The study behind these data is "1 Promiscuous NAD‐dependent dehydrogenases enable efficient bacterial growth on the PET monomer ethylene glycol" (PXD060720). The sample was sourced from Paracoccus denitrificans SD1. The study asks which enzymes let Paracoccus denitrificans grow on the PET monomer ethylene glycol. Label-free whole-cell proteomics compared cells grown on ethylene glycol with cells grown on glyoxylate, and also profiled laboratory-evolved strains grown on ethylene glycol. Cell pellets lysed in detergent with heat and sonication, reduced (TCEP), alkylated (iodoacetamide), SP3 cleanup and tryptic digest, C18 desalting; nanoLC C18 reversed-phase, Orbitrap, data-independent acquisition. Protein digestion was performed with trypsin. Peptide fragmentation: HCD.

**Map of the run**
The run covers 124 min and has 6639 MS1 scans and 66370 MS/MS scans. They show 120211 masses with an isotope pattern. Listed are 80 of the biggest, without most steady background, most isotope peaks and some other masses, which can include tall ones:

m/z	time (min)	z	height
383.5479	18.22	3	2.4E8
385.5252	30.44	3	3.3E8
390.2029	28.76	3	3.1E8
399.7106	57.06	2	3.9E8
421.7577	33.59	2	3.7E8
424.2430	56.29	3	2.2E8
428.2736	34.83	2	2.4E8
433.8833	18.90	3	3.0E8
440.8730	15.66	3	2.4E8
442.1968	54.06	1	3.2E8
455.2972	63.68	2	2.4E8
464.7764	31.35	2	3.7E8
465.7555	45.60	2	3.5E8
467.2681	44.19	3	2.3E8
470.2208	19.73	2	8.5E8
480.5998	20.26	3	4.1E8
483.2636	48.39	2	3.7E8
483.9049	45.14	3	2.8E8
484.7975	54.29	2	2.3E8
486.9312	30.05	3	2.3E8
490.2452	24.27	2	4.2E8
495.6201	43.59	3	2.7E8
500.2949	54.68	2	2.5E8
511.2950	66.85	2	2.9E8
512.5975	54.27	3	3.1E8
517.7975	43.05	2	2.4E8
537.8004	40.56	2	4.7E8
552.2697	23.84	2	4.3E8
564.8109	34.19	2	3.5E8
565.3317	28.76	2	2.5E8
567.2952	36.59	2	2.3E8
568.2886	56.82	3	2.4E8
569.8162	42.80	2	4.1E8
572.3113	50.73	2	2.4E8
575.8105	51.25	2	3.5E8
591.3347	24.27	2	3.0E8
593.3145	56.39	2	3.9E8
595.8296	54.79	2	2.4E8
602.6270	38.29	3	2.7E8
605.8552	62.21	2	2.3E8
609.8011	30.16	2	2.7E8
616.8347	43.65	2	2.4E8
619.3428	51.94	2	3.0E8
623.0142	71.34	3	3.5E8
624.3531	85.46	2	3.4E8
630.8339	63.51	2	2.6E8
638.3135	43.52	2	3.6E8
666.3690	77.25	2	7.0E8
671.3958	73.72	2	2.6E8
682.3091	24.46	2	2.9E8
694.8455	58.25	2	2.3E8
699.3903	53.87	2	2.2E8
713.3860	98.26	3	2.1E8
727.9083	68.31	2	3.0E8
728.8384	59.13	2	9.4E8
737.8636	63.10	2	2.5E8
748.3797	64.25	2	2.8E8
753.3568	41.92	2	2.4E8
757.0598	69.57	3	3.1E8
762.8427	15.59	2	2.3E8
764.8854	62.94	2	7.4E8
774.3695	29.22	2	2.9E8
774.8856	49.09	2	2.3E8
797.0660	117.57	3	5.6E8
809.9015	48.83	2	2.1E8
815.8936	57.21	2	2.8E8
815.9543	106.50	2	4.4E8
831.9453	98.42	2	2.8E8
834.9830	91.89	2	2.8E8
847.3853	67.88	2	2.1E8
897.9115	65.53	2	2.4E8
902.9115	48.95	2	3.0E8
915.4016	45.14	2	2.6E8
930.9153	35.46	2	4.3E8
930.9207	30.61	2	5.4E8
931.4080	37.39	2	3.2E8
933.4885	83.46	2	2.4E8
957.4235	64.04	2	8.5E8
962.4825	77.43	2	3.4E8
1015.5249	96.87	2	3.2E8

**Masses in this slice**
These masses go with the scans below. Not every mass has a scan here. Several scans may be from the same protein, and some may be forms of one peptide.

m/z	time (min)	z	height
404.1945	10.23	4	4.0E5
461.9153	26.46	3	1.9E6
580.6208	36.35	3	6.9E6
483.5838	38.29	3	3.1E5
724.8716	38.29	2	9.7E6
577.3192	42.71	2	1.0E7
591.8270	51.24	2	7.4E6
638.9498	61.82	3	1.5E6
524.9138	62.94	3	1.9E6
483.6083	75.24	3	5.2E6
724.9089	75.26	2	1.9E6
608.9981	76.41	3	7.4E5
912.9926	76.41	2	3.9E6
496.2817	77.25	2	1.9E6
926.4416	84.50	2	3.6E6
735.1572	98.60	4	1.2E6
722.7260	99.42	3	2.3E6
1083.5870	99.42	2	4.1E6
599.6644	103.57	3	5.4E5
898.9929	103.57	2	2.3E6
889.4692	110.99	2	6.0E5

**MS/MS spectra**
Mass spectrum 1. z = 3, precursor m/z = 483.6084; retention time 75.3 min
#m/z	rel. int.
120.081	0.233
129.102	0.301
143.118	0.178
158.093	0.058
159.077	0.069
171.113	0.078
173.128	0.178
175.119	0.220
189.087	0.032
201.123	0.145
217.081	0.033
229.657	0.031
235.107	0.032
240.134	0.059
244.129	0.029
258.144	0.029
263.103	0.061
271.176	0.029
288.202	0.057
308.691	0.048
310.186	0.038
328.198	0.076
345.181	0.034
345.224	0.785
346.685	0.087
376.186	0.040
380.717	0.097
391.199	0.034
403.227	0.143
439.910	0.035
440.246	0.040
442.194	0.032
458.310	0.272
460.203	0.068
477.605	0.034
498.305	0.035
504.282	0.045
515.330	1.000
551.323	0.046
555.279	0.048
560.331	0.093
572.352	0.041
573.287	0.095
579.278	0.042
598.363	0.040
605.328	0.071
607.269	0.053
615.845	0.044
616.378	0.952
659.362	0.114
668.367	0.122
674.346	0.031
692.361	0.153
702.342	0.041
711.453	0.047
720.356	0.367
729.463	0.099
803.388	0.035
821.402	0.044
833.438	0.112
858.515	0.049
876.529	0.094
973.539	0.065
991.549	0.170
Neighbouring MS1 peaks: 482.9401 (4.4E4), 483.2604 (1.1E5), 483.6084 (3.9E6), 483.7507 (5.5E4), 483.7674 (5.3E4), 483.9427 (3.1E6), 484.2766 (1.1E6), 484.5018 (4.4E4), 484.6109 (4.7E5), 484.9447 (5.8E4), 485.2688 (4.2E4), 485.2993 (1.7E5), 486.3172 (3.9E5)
Best candidate: LSEKDFLTGIGLR
ID confidence: confident
Source protein: N5-carboxyaminoimidazole ribonucleotide synthase (purK, A1B449)
Ion assignments: 175.119 (y(1)) | 288.202 (y(2)) | 345.224 (y(3)) | 458.310 (y(4)) | 229.657 (y(4)(2+)) | 515.330 (y(5)) | 616.378 (y(6)) | 308.691 (y(6)(2+)) | 729.463 (y(7)) | 876.529 (y(8)) | 991.549 (y(9)) | 560.331 (y(10)(2+)) | 668.367 (y(12)(2+)) | 201.123 (b(2)) | 573.287 (b(5)) | 720.356 (b(6)) | 833.438 (b(7)) | 158.093 (y(1)-NH3) | 271.176 (y(2)-NH3) | 328.198 (y(3)-NH3) | 498.305 (y(5)-NH3) | 598.363 (y(6)-H2O) | 711.453 (y(7)-H2O) | 858.515 (y(8)-H2O) | 973.539 (y(9)-H2O) | 551.323 (y(10)-H2O(2+)) | 615.845 (y(11)-H2O(2+)) | 659.362 (y(12)-H2O(2+)) | 440.246 (b(4)-H2O) | 555.279 (b(5)-H2O) | 702.342 (b(6)-H2O) | 173.128 (a(2)) | 692.361 (a(6)) | 477.605 (prec-H2O(3+)) | 143.118 (internal-GI-CO) | 159.077 (internal-TG) | 171.113 (internal-GI) | 189.087 (internal-SE-CO) | 217.081 (internal-SE) | 235.107 (internal-DF-CO) | 240.134 (internal-EK-H2O) | 244.129 (internal-KD) | 258.144 (internal-EK) | 263.103 (internal-DF) | 376.186 (internal-DFL) | 391.199 (internal-KDF) | 460.203 (internal-SEKD) | 504.282 (internal-KDFL) | 120.081 (F immonium)

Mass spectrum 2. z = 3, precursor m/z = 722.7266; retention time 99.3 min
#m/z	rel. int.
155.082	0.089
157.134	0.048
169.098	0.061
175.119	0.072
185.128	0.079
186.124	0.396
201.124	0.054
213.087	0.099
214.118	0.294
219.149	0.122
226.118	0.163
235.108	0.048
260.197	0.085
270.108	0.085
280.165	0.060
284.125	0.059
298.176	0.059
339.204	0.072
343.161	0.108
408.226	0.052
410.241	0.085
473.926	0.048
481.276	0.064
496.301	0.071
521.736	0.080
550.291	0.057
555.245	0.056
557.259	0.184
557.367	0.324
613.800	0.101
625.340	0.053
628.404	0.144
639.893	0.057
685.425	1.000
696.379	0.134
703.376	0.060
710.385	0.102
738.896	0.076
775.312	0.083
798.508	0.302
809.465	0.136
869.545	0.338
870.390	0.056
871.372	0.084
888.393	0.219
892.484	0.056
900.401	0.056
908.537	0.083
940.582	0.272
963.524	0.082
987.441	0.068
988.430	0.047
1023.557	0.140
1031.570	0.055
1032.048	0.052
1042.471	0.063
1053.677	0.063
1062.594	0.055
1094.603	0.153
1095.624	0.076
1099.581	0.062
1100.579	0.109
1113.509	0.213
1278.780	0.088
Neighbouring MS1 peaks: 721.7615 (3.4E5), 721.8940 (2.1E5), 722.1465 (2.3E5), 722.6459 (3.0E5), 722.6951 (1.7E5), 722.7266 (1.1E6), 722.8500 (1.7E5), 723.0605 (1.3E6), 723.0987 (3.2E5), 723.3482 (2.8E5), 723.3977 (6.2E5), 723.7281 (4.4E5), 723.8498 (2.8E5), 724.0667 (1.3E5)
Best candidate: NVETESDLPGALAALGAPSILK
ID confidence: confident
Source protein: N5-carboxyaminoimidazole ribonucleotide synthase (purK, A1B449)
Ion assignments: 260.197 (y(2)) | 557.367 (y(5)) | 628.404 (y(6)) | 685.425 (y(7)) | 798.508 (y(8)) | 869.545 (y(9)) | 940.582 (y(10)) | 1053.677 (y(11)) | 1278.780 (y(14)) | 639.893 (y(14)(2+)) | 214.118 (b(2)) | 343.161 (b(3)) | 775.312 (b(7)) | 888.393 (b(8)) | 1042.471 (b(10)) | 1113.509 (b(11)) | 555.245 (b(5)-H2O) | 870.390 (b(8)-H2O) | 871.372 (b(8)-NH3) | 186.124 (a(2)) | 155.082 (internal-PG) | 157.134 (internal-AL-CO) | 169.098 (internal-AP) | 185.128 (internal-AL) | 201.124 (internal-SI) | 226.118 (internal-PGA) | 280.165 (internal-PSI-H2O) | 298.176 (internal-PSI) | 339.204 (internal-LPGA) | 410.241 (internal-PGALA) | 481.276 (internal-PGALAA)

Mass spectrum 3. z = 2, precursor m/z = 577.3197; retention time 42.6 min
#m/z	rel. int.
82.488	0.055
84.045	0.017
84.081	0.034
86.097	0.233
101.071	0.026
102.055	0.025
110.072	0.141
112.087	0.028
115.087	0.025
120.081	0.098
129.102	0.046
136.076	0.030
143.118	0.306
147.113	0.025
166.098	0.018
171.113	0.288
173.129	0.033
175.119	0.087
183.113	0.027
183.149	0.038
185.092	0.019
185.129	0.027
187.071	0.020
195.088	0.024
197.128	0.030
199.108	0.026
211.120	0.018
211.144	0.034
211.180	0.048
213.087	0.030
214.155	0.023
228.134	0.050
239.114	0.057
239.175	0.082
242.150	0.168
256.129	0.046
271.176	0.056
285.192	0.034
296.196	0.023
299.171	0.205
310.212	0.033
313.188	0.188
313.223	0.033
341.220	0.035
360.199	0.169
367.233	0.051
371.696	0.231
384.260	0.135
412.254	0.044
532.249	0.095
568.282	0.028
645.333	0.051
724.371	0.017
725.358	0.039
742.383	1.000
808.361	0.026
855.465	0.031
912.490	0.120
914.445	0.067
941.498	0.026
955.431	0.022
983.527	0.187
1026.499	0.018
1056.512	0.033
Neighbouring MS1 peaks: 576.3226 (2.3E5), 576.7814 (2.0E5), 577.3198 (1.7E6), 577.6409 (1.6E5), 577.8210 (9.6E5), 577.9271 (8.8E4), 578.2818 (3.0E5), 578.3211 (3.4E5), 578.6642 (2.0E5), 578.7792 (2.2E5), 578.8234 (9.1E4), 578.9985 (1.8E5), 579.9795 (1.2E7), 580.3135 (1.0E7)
Best candidate: AVAGLPLGDGQR
ID confidence: confident
Source protein: N5-carboxyaminoimidazole ribonucleotide synthase (purK, A1B449)
Ion assignments: 175.119 (y(1)) | 360.199 (y(3)) | 532.249 (y(5)) | 645.333 (y(6)) | 742.383 (y(7)) | 371.696 (y(7)(2+)) | 855.465 (y(8)) | 912.490 (y(9)) | 983.527 (y(10)) | 171.113 (b(2)) | 242.150 (b(3)) | 299.171 (b(4)) | 412.254 (b(5)) | 724.371 (y(7)-H2O) | 725.358 (y(7)-NH3) | 143.118 (a(2)) | 214.155 (a(3)) | 271.176 (a(4)) | 384.260 (a(5)) | 183.149 (internal-LP-CO) | 211.144 (internal-LP) | 228.134 (internal-VAG) | 341.220 (internal-VAGL) | 84.045 (Q-NH3 immonium) | 86.097 (L/I immonium) | 101.071 (Q immonium) | 112.087 (R-NH3 immonium)

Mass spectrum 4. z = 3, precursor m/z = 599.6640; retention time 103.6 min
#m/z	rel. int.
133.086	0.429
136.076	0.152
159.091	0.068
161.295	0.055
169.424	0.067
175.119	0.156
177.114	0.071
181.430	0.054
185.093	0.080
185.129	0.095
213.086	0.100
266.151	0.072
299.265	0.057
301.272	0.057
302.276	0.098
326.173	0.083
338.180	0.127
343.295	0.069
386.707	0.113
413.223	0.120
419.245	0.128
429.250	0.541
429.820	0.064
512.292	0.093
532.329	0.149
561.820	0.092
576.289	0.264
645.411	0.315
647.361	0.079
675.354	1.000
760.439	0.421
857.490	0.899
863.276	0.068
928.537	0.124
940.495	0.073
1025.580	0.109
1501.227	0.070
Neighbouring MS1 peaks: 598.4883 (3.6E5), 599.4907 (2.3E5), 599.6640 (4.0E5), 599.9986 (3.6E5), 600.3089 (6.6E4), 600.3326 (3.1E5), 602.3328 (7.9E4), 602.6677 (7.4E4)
Best candidate: VPMALYPPAPDLLLMR
ID confidence: confident
Source protein: Capsule polysaccharide biosynthesis (Pden_3555, A1B7Y1)
Ion assignments: 175.119 (y(1)) | 419.245 (y(3)) | 532.329 (y(4)) | 645.411 (y(5)) | 760.439 (y(6)) | 857.490 (y(7)) | 429.250 (y(7)(2+)) | 928.537 (y(8)) | 1025.580 (y(9)) | 561.820 (y(10)(2+)) | 512.292 (b(5)) | 675.354 (b(6)) | 940.495 (b(9)) | 647.361 (a(6)) | 185.093 (internal-PD-CO) | 185.129 (internal-AL) | 213.086 (internal-PD) | 266.151 (internal-PPA) | 326.173 (internal-PDL) | 413.223 (internal-PMAL) | 576.289 (internal-PMALY) | 136.076 (Y immonium)

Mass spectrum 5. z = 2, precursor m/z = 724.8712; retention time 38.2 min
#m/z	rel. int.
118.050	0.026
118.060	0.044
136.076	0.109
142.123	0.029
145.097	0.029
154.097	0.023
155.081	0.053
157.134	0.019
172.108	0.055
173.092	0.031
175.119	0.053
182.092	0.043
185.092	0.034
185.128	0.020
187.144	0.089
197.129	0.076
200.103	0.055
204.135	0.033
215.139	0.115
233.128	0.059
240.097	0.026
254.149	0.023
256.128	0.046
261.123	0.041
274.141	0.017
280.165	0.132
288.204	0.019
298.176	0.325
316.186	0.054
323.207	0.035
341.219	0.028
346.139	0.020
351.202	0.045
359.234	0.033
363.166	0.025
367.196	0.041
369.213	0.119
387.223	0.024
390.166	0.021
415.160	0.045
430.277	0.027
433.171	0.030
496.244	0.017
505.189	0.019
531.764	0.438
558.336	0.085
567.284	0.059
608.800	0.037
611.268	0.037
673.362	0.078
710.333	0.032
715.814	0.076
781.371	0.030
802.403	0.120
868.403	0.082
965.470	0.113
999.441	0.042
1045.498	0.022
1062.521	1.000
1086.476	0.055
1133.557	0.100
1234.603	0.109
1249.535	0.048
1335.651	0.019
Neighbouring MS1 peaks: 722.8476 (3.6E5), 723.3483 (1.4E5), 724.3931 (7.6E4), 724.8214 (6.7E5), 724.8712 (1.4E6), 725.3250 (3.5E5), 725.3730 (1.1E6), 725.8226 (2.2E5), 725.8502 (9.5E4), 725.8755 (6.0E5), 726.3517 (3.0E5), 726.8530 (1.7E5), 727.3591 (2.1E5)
Best candidate: LTTAPYEDQAALR
ID confidence: confident
Source protein: N5-carboxyaminoimidazole ribonucleotide synthase (purK, A1B449)
Ion assignments: 175.119 (y(1)) | 288.204 (y(2)) | 430.277 (y(4)) | 558.336 (y(5)) | 673.362 (y(6)) | 802.403 (y(7)) | 965.470 (y(8)) | 1062.521 (y(9)) | 531.764 (y(9)(2+)) | 1133.557 (y(10)) | 567.284 (y(10)(2+)) | 1234.603 (y(11)) | 1335.651 (y(12)) | 215.139 (b(2)) | 316.186 (b(3)) | 387.223 (b(4)) | 1045.498 (y(9)-NH3) | 608.800 (y(11)-H2O(2+)) | 197.129 (b(2)-H2O) | 298.176 (b(3)-H2O) | 369.213 (b(4)-H2O) | 187.144 (a(2)) | 145.097 (internal-TA-CO) | 155.081 (internal-TA-H2O) | 157.134 (internal-AL-CO) | 173.092 (internal-TA) | 185.128 (internal-AL) | 233.128 (internal-PY-CO) | 256.128 (internal-TTA-H2O) | 261.123 (internal-PY) | 274.141 (internal-TTA) | 390.166 (internal-PYE) | 505.189 (internal-PYED) | 136.076 (Y immonium)
Apparently also in the isolation window: QAYSMSAVDEYGK (2+, m/z 724.82): 200.103 (b(2)) | 204.135 (y(2)) | 363.166 (b(3)) | 367.196 (y(3)) | 611.268 (y(5)) | 710.333 (y(6)) | 781.371 (y(7)) | 868.403 (y(8)) | 999.441 (y(9)) | 1086.476 (y(10)) | 1249.535 (y(11))

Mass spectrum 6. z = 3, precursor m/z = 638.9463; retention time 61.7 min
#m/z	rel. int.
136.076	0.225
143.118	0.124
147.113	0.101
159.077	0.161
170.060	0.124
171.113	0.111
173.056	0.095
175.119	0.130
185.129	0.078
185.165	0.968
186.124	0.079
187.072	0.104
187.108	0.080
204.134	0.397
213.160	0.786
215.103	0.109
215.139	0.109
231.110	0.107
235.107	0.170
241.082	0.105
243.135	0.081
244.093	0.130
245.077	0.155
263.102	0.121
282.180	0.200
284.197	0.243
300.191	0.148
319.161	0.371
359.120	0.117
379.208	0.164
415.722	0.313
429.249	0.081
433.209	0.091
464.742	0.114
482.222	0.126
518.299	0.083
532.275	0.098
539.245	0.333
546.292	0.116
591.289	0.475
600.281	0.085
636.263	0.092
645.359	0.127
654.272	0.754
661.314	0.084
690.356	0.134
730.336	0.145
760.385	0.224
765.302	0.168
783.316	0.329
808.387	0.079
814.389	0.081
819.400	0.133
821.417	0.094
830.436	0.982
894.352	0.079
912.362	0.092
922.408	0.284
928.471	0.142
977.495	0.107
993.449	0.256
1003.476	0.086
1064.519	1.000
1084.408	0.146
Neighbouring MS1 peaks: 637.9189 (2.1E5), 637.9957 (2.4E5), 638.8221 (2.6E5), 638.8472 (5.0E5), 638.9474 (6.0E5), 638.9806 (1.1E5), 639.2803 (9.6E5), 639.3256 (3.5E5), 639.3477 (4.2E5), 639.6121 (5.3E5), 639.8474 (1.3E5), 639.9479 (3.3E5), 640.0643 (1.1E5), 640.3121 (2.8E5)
Best candidate: no peptide assigned
Part of the spectrum fits: IGLNFVDAGDEEDGYDGK (3+, m/z 638.62): 147.113 (y(1)) | 171.113 (b(2)) | 204.134 (y(2)) | 284.197 (b(3)) | 319.161 (y(3)) | 482.222 (y(4)) | 539.245 (y(5)) | 654.272 (y(6)) | 783.316 (y(7)) | 830.436 (b(8)) | 912.362 (y(8)) | 1084.408 (y(10))

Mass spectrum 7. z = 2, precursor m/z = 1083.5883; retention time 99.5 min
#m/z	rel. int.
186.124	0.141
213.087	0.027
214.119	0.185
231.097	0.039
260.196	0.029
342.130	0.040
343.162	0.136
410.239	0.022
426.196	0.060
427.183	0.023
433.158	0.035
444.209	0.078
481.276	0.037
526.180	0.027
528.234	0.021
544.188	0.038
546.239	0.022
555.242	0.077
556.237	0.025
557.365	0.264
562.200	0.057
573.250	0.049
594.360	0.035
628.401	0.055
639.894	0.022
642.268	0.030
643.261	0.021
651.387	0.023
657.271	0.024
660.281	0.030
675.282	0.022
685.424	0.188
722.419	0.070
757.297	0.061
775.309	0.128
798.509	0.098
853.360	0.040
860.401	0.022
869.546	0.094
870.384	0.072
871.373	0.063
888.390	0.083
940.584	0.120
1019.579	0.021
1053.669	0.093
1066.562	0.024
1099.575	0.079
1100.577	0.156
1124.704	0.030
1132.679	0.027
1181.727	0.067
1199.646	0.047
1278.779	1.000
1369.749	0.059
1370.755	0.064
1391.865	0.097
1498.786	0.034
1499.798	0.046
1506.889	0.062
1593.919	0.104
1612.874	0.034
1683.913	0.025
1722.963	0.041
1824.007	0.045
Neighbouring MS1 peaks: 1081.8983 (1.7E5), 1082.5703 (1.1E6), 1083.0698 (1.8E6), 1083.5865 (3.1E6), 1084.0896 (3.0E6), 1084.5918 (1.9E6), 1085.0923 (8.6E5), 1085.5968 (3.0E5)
Same neutral mass as scan 2, in a different charge state and at about the same time. Shared peaks include that scan's y(6), y(7), y(8), y(9), y(10), y(11), y(14) and y(14)(2+).
Best candidate: NVETESDLPGALAALGAPSILK
ID confidence: confident
Source protein: N5-carboxyaminoimidazole ribonucleotide synthase (purK, A1B449)
Ion assignments: 260.196 (y(2)) | 557.365 (y(5)) | 628.401 (y(6)) | 685.424 (y(7)) | 798.509 (y(8)) | 869.546 (y(9)) | 940.584 (y(10)) | 1053.669 (y(11)) | 1124.704 (y(12)) | 1181.727 (y(13)) | 1278.779 (y(14)) | 639.894 (y(14)(2+)) | 1391.865 (y(15)) | 1506.889 (y(16)) | 1593.919 (y(17)) | 1722.963 (y(18)) | 1824.007 (y(19)) | 214.119 (b(2)) | 343.162 (b(3)) | 444.209 (b(4)) | 573.250 (b(5)) | 660.281 (b(6)) | 775.309 (b(7)) | 888.390 (b(8)) | 426.196 (b(4)-H2O) | 427.183 (b(4)-NH3) | 555.242 (b(5)-H2O) | 642.268 (b(6)-H2O) | 643.261 (b(6)-NH3) | 757.297 (b(7)-H2O) | 870.384 (b(8)-H2O) | 871.373 (b(8)-NH3) | 186.124 (a(2)) | 860.401 (a(8)) | 213.087 (internal-ET-H2O) | 231.097 (internal-ET) | 410.239 (internal-PGALA) | 433.158 (internal-TESD) | 481.276 (internal-PGALAA)

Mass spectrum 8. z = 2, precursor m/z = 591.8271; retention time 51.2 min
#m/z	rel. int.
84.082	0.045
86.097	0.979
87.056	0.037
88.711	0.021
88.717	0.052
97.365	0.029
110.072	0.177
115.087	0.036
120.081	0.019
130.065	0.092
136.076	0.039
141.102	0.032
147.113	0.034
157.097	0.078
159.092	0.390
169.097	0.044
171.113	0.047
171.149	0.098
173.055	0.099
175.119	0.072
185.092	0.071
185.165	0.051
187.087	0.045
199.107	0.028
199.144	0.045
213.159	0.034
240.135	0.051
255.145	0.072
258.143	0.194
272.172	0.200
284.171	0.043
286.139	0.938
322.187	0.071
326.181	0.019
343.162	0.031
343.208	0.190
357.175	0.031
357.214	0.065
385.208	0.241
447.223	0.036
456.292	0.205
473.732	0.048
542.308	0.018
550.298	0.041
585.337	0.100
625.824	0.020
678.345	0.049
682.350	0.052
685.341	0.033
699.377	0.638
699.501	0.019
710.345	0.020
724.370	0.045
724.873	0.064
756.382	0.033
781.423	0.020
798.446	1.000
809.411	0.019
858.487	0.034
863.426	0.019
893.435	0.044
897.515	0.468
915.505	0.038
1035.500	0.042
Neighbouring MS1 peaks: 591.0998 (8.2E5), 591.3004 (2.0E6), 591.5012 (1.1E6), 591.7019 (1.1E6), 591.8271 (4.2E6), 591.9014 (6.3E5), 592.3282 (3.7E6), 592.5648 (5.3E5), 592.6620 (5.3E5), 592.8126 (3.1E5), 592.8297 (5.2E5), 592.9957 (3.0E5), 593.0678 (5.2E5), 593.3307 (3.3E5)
Best candidate: DGLVVNEIAPR
ID confidence: confident
Source protein: N5-carboxyaminoimidazole ribonucleotide synthase (purK, A1B449)
Ion assignments: 175.119 (y(1)) | 272.172 (y(2)) | 343.208 (y(3)) | 456.292 (y(4)) | 585.337 (y(5)) | 699.377 (y(6)) | 798.446 (y(7)) | 897.515 (y(8)) | 173.055 (b(2)) | 286.139 (b(3)) | 385.208 (b(4)) | 255.145 (y(2)-NH3) | 326.181 (y(3)-NH3) | 682.350 (y(6)-NH3) | 781.423 (y(7)-NH3) | 258.143 (a(3)) | 357.214 (a(4)) | 141.102 (internal-AP-CO) | 169.097 (internal-AP) | 171.113 (internal-GL) | 171.149 (internal-VV-CO) | 185.165 (internal-LV-CO) | 199.144 (internal-VV) | 213.159 (internal-LV) | 343.162 (internal-VNE) | 357.175 (internal-NEI) | 86.097 (L/I immonium) | 87.056 (N immonium)
Apparently also in the isolation window: IAHPMAGANTAWVPSPTAATLHATHYHK (5+, m/z 591.10): 147.113 (y(1)) | 284.171 (y(2)) | 322.187 (b(3)) | 685.341 (y(5)) | 756.382 (y(6)) | 893.435 (y(7)) | 1035.500 (b(11))

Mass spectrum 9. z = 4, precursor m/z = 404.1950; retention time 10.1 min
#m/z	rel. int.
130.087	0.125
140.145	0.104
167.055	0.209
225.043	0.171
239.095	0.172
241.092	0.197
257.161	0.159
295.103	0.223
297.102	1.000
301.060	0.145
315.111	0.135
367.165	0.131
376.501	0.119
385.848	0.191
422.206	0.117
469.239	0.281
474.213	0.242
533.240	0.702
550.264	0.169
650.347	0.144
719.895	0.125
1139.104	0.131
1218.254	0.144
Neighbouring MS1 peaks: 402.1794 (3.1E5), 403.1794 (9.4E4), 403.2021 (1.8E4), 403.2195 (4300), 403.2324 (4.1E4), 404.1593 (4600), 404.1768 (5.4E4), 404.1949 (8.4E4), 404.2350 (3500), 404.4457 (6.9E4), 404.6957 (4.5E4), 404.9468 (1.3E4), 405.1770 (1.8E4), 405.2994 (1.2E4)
Best candidate: unidentified

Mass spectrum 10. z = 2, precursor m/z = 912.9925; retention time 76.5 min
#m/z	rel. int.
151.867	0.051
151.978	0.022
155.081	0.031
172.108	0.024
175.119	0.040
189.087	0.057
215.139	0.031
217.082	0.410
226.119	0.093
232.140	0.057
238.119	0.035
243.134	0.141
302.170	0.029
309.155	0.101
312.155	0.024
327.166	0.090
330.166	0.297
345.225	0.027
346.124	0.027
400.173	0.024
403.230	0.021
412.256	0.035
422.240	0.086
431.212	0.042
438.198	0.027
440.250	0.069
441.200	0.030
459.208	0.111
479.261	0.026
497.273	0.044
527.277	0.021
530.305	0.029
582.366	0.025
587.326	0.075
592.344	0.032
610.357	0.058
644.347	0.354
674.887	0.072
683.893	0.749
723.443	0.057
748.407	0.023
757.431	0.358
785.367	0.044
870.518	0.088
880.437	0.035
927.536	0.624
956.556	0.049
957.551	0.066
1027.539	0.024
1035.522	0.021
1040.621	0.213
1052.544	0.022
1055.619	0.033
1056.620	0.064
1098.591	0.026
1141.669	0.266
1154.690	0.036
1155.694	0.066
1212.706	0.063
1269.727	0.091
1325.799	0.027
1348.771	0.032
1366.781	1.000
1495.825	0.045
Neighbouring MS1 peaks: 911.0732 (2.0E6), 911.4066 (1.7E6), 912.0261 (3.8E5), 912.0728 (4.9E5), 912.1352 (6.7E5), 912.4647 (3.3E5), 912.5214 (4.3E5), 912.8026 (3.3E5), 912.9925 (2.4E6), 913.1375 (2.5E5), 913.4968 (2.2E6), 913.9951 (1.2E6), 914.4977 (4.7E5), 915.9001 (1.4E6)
Best candidate: SELEPGATIGILGGGQLGR
ID confidence: confident
Source protein: N5-carboxyaminoimidazole ribonucleotide synthase (purK, A1B449)
Ion assignments: 175.119 (y(1)) | 232.140 (y(2)) | 345.225 (y(3)) | 530.305 (y(5)) | 587.326 (y(6)) | 644.347 (y(7)) | 757.431 (y(8)) | 870.518 (y(9)) | 927.536 (y(10)) | 1040.621 (y(11)) | 1141.669 (y(12)) | 1212.706 (y(13)) | 1269.727 (y(14)) | 1366.781 (y(15)) | 683.893 (y(15)(2+)) | 1495.825 (y(16)) | 217.082 (b(2)) | 330.166 (b(3)) | 459.208 (b(4)) | 785.367 (b(8)) | 1348.771 (y(15)-H2O) | 674.887 (y(15)-H2O(2+)) | 312.155 (b(3)-H2O) | 441.200 (b(4)-H2O) | 880.437 (b(9)-H2O) | 189.087 (a(2)) | 302.170 (a(3)) | 431.212 (a(4)) | 155.081 (internal-PG) | 215.139 (internal-TI) | 226.119 (internal-PGA) | 243.134 (internal-EL) | 327.166 (internal-PGAT) | 440.250 (internal-PGATI) | 497.273 (internal-PGATIG)

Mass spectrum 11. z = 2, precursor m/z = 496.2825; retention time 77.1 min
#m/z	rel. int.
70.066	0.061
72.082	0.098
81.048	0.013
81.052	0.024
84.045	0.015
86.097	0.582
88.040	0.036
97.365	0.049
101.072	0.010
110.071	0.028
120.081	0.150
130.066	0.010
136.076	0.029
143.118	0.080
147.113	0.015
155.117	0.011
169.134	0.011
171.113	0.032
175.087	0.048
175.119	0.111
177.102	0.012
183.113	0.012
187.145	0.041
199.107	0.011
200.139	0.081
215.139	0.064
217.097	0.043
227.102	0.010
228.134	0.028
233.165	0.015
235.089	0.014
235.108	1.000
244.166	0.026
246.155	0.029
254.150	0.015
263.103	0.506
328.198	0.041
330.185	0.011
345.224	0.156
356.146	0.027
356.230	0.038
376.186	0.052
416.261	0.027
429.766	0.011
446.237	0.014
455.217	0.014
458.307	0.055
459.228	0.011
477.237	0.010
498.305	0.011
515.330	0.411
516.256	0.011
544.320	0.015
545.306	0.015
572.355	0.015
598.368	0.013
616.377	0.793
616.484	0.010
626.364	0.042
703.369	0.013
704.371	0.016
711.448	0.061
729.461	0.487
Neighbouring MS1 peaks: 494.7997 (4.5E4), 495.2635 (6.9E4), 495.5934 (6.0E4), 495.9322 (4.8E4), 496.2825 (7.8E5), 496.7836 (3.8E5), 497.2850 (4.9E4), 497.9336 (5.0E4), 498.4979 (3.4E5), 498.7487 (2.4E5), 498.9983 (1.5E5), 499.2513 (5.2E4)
Against scan 1, this peptide measures about 457.25 Da lighter. Shared peaks include that scan's y(1), y(3), y(4), y(5), y(6) and y(7). Moved by the same mass: scan 1's b(6) to 263.103 (b(2) here), b(7) to 376.186 (b(3) here).
Best candidate: DFLTGIGLR
ID confidence: confident
Source protein: N5-carboxyaminoimidazole ribonucleotide synthase (purK, A1B449)
Ion assignments: 175.119 (y(1)) | 345.224 (y(3)) | 458.307 (y(4)) | 515.330 (y(5)) | 616.377 (y(6)) | 729.461 (y(7)) | 263.103 (b(2)) | 376.186 (b(3)) | 477.237 (b(4)) | 328.198 (y(3)-NH3) | 498.305 (y(5)-NH3) | 598.368 (y(6)-H2O) | 711.448 (y(7)-H2O) | 356.230 (y(7)-H2O(2+)) | 429.766 (y(8)-H2O(2+)) | 459.228 (b(4)-H2O) | 88.040 (a(1)) | 235.108 (a(2)) | 143.118 (internal-GI-CO) | 171.113 (internal-GI) | 187.145 (internal-LT-CO) | 215.139 (internal-LT) | 228.134 (internal-GIG) | 86.097 (L/I immonium) | 120.081 (F immonium)

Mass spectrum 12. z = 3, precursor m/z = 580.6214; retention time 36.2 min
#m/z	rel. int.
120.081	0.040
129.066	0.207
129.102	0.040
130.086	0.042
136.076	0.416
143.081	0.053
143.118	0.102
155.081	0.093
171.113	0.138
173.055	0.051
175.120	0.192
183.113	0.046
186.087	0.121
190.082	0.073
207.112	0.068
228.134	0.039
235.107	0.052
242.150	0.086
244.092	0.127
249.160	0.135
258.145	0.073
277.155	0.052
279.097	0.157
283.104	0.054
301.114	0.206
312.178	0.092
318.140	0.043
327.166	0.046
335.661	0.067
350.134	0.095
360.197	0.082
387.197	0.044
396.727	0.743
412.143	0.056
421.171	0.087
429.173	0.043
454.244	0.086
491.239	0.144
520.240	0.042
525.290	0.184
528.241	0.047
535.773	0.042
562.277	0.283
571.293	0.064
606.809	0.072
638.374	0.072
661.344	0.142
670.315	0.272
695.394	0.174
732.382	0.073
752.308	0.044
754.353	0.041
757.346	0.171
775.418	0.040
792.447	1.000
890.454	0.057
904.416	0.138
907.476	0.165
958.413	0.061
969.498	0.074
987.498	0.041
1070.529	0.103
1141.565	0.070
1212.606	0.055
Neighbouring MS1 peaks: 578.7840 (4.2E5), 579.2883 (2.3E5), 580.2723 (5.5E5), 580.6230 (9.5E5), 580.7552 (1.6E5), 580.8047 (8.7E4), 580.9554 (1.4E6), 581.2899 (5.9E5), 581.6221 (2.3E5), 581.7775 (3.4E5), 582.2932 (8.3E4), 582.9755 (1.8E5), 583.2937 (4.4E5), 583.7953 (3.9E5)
Best candidate: GADGQVAAYDPGLNVHR
ID confidence: confident
Source protein: N5-carboxyaminoimidazole ribonucleotide synthase (purK, A1B449)
Ion assignments: 175.120 (y(1)) | 312.178 (y(2)) | 525.290 (y(4)) | 638.374 (y(5)) | 695.394 (y(6)) | 792.447 (y(7)) | 396.727 (y(7)(2+)) | 907.476 (y(8)) | 454.244 (y(8)(2+)) | 1070.529 (y(9)) | 535.773 (y(9)(2+)) | 1141.565 (y(10)) | 571.293 (y(10)(2+)) | 1212.606 (y(11)) | 606.809 (y(11)(2+)) | 129.066 (b(2)) | 244.092 (b(3)) | 301.114 (b(4)) | 429.173 (b(5)) | 528.241 (b(6)) | 670.315 (b(8)) | 775.418 (y(7)-NH3) | 890.454 (y(8)-NH3) | 283.104 (b(4)-H2O) | 412.143 (b(5)-NH3) | 143.081 (internal-AA) | 143.118 (internal-VA-CO) | 155.081 (internal-PG) | 171.113 (internal-VA) | 173.055 (internal-DG) | 186.087 (internal-GQ) | 207.112 (internal-AY-CO) | 228.134 (internal-QV) | 235.107 (internal-AY) | 242.150 (internal-VAA) | 279.097 (internal-YD) | 350.134 (internal-AYD) | 421.171 (internal-AAYD) | 136.076 (Y immonium)
Apparently also in the isolation window: SGIFSPGEPDR (2+, m/z 581.28): 258.145 (b(3)) | 387.197 (y(3)) | 757.346 (y(7)) | 904.416 (y(8))

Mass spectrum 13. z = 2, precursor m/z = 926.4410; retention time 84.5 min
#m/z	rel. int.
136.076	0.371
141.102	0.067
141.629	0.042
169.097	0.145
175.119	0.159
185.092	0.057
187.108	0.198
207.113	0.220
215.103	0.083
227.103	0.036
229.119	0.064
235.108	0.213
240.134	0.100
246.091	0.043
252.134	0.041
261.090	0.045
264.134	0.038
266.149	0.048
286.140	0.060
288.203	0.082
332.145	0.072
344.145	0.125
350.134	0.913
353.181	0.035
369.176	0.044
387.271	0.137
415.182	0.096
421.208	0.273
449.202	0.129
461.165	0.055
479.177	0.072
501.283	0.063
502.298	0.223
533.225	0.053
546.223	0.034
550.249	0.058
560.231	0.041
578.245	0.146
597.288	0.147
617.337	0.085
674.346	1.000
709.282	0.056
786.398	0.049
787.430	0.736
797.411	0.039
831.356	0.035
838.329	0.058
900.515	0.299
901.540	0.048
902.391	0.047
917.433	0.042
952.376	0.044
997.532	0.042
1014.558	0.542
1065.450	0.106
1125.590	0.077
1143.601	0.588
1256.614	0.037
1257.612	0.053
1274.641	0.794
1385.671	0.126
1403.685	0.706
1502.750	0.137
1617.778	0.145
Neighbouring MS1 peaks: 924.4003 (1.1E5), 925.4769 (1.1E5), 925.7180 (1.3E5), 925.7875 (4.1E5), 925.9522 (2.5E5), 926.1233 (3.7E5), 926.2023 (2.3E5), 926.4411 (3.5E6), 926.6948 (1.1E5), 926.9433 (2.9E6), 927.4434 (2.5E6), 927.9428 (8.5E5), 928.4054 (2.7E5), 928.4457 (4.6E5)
Best candidate: YADVEMENLIGDDVLR
ID confidence: confident
Source protein: N5-carboxyaminoimidazole ribonucleotide synthase (purK, A1B449)
Ion assignments: 175.119 (y(1)) | 288.203 (y(2)) | 387.271 (y(3)) | 502.298 (y(4)) | 674.346 (y(6)) | 787.430 (y(7)) | 900.515 (y(8)) | 1014.558 (y(9)) | 1143.601 (y(10)) | 1274.641 (y(11)) | 1403.685 (y(12)) | 1502.750 (y(13)) | 1617.778 (y(14)) | 235.108 (b(2)) | 350.134 (b(3)) | 449.202 (b(4)) | 578.245 (b(5)) | 709.282 (b(6)) | 838.329 (b(7)) | 952.376 (b(8)) | 1065.450 (b(9)) | 997.532 (y(9)-NH3) | 1125.590 (y(10)-H2O) | 1257.612 (y(11)-NH3) | 1385.671 (y(12)-H2O) | 560.231 (b(5)-H2O) | 207.113 (a(2)) | 421.208 (a(4)) | 550.249 (a(5)) | 917.433 (prec-H2O(2+)) | 187.108 (internal-DV-CO) | 215.103 (internal-DV) | 229.119 (internal-VE) | 261.090 (internal-EM) | 286.140 (internal-ADV) | 344.145 (internal-DVE) | 415.182 (internal-ADVE) | 136.076 (Y immonium)

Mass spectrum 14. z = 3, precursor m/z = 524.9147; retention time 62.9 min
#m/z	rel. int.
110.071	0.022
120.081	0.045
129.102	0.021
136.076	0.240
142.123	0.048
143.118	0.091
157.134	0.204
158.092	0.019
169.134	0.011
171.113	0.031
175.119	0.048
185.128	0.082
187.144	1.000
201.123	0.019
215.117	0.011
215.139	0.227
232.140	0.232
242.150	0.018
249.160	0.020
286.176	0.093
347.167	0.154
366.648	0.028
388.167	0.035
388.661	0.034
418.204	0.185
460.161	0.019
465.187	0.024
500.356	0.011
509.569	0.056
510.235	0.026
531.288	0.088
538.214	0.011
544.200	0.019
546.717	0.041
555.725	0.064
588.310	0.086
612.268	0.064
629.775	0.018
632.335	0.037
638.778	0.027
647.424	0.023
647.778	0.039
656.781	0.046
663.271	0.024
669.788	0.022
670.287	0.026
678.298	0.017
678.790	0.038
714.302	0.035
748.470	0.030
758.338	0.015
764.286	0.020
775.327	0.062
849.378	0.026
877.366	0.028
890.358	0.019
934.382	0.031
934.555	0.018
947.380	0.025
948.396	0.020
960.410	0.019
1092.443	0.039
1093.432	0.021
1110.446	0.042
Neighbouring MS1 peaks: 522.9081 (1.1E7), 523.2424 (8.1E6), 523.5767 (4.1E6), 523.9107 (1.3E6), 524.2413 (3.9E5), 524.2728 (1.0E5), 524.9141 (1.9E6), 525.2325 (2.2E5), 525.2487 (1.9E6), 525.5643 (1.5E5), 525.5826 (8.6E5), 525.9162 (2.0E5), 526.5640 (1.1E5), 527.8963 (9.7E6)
Best candidate: unassigned

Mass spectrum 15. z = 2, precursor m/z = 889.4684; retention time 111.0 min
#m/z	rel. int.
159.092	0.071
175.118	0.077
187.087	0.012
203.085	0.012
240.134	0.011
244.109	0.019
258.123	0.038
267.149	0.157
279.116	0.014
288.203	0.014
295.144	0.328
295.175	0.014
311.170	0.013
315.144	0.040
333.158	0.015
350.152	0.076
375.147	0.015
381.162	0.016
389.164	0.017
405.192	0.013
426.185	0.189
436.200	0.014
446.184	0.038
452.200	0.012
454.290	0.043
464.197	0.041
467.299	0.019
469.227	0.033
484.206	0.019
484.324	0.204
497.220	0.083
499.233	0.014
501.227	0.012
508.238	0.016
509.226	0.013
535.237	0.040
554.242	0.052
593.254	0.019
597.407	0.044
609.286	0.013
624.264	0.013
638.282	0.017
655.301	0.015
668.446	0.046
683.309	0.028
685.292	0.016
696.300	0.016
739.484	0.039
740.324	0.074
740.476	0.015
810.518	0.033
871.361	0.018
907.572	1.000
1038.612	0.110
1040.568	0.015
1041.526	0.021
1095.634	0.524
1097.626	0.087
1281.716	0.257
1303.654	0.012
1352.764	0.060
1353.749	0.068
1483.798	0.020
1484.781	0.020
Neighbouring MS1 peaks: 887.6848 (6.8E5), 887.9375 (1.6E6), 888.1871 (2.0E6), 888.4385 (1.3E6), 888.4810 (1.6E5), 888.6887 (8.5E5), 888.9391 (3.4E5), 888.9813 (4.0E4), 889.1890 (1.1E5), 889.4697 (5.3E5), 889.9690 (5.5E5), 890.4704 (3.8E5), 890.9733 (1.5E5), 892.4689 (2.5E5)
Best candidate: FFMAWGMPAAAIPVLR
ID confidence: confident
Source protein: Capsule polysaccharide biosynthesis (Pden_3555, A1B7Y1)
Ion assignments: 175.118 (y(1)) | 288.203 (y(2)) | 484.324 (y(4)) | 597.407 (y(5)) | 668.446 (y(6)) | 739.484 (y(7)) | 810.518 (y(8)) | 907.572 (y(9)) | 454.290 (y(9)(2+)) | 1038.612 (y(10)) | 1095.634 (y(11)) | 1281.716 (y(12)) | 1352.764 (y(13)) | 1483.798 (y(14)) | 295.144 (b(2)) | 426.185 (b(3)) | 497.220 (b(4)) | 683.309 (b(5)) | 740.324 (b(6)) | 871.361 (b(7)) | 467.299 (y(4)-NH3) | 267.149 (a(2)) | 469.227 (a(4)) | 655.301 (a(5)) | 203.085 (internal-MA) | 240.134 (internal-PAA) | 244.109 (internal-WG) | 258.123 (internal-AW) | 279.116 (internal-FM) | 311.170 (internal-PAAA) | 315.144 (internal-AWG) | 350.152 (internal-FMA) | 375.147 (internal-WGM) | 389.164 (internal-MAW) | 446.184 (internal-MAWG) | 159.092 (W immonium)

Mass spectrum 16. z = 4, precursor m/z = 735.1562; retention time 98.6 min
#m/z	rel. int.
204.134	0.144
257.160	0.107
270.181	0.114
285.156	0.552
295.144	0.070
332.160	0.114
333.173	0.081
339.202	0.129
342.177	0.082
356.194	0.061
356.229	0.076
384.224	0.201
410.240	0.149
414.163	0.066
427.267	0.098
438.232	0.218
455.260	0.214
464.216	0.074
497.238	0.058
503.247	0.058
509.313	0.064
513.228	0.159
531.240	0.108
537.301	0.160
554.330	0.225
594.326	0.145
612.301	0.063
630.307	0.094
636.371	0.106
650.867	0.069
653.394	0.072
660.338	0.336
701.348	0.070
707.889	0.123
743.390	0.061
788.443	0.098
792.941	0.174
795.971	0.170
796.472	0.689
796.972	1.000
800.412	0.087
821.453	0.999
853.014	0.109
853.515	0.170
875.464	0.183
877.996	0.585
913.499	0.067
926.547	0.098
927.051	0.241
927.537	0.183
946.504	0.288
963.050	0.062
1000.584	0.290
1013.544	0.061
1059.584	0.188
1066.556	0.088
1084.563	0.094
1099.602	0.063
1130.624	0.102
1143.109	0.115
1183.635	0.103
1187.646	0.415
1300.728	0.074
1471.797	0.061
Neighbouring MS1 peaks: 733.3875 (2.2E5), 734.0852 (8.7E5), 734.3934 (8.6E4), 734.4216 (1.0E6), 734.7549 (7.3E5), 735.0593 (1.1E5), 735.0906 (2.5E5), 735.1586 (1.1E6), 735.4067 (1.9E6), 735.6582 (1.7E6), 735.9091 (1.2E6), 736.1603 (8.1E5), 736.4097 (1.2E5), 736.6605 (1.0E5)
Best candidate: unknown

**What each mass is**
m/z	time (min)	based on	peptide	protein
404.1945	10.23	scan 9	no label	-
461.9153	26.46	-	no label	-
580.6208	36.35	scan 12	GADGQVAAYDPGLNVHR	purK
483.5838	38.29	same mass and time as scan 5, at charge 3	LTTAPYEDQAALR	purK
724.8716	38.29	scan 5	LTTAPYEDQAALR	purK
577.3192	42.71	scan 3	AVAGLPLGDGQR	purK
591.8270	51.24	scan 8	DGLVVNEIAPR	purK
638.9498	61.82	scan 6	no label	-
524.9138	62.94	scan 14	no label	-
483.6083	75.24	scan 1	LSEKDFLTGIGLR	purK
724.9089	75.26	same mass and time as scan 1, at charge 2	LSEKDFLTGIGLR	purK
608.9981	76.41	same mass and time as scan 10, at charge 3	SELEPGATIGILGGGQLGR	purK
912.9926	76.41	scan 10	SELEPGATIGILGGGQLGR	purK
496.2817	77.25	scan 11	DFLTGIGLR	purK
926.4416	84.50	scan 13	YADVEMENLIGDDVLR	purK
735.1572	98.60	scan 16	no label	-
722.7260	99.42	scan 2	NVETESDLPGALAALGAPSILK	purK
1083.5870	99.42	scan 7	NVETESDLPGALAALGAPSILK	purK
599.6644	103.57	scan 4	VPMALYPPAPDLLLMR	Capsule polysaccharide biosynthesis (A1B7Y1)
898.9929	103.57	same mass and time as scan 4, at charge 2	VPMALYPPAPDLLLMR	Capsule polysaccharide biosynthesis (A1B7Y1)
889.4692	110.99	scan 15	FFMAWGMPAAAIPVLR	Capsule polysaccharide biosynthesis (A1B7Y1)

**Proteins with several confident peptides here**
- Scans 1, 2, 3, 5, 7, 8, 10, 11, 12 and 13: 9 peptides of N5-carboxyaminoimidazole ribonucleotide synthase (purK, A1B449). These scans cover residues 2-20, 50-62, 106-118, 124-145, 191-207, 254-264 and 287-314 of its 347 residues.
- Scans 4 and 15: 2 peptides of Capsule polysaccharide biosynthesis (Pden_3555, A1B7Y1). These scans cover residues 32-63 of its 1005 residues.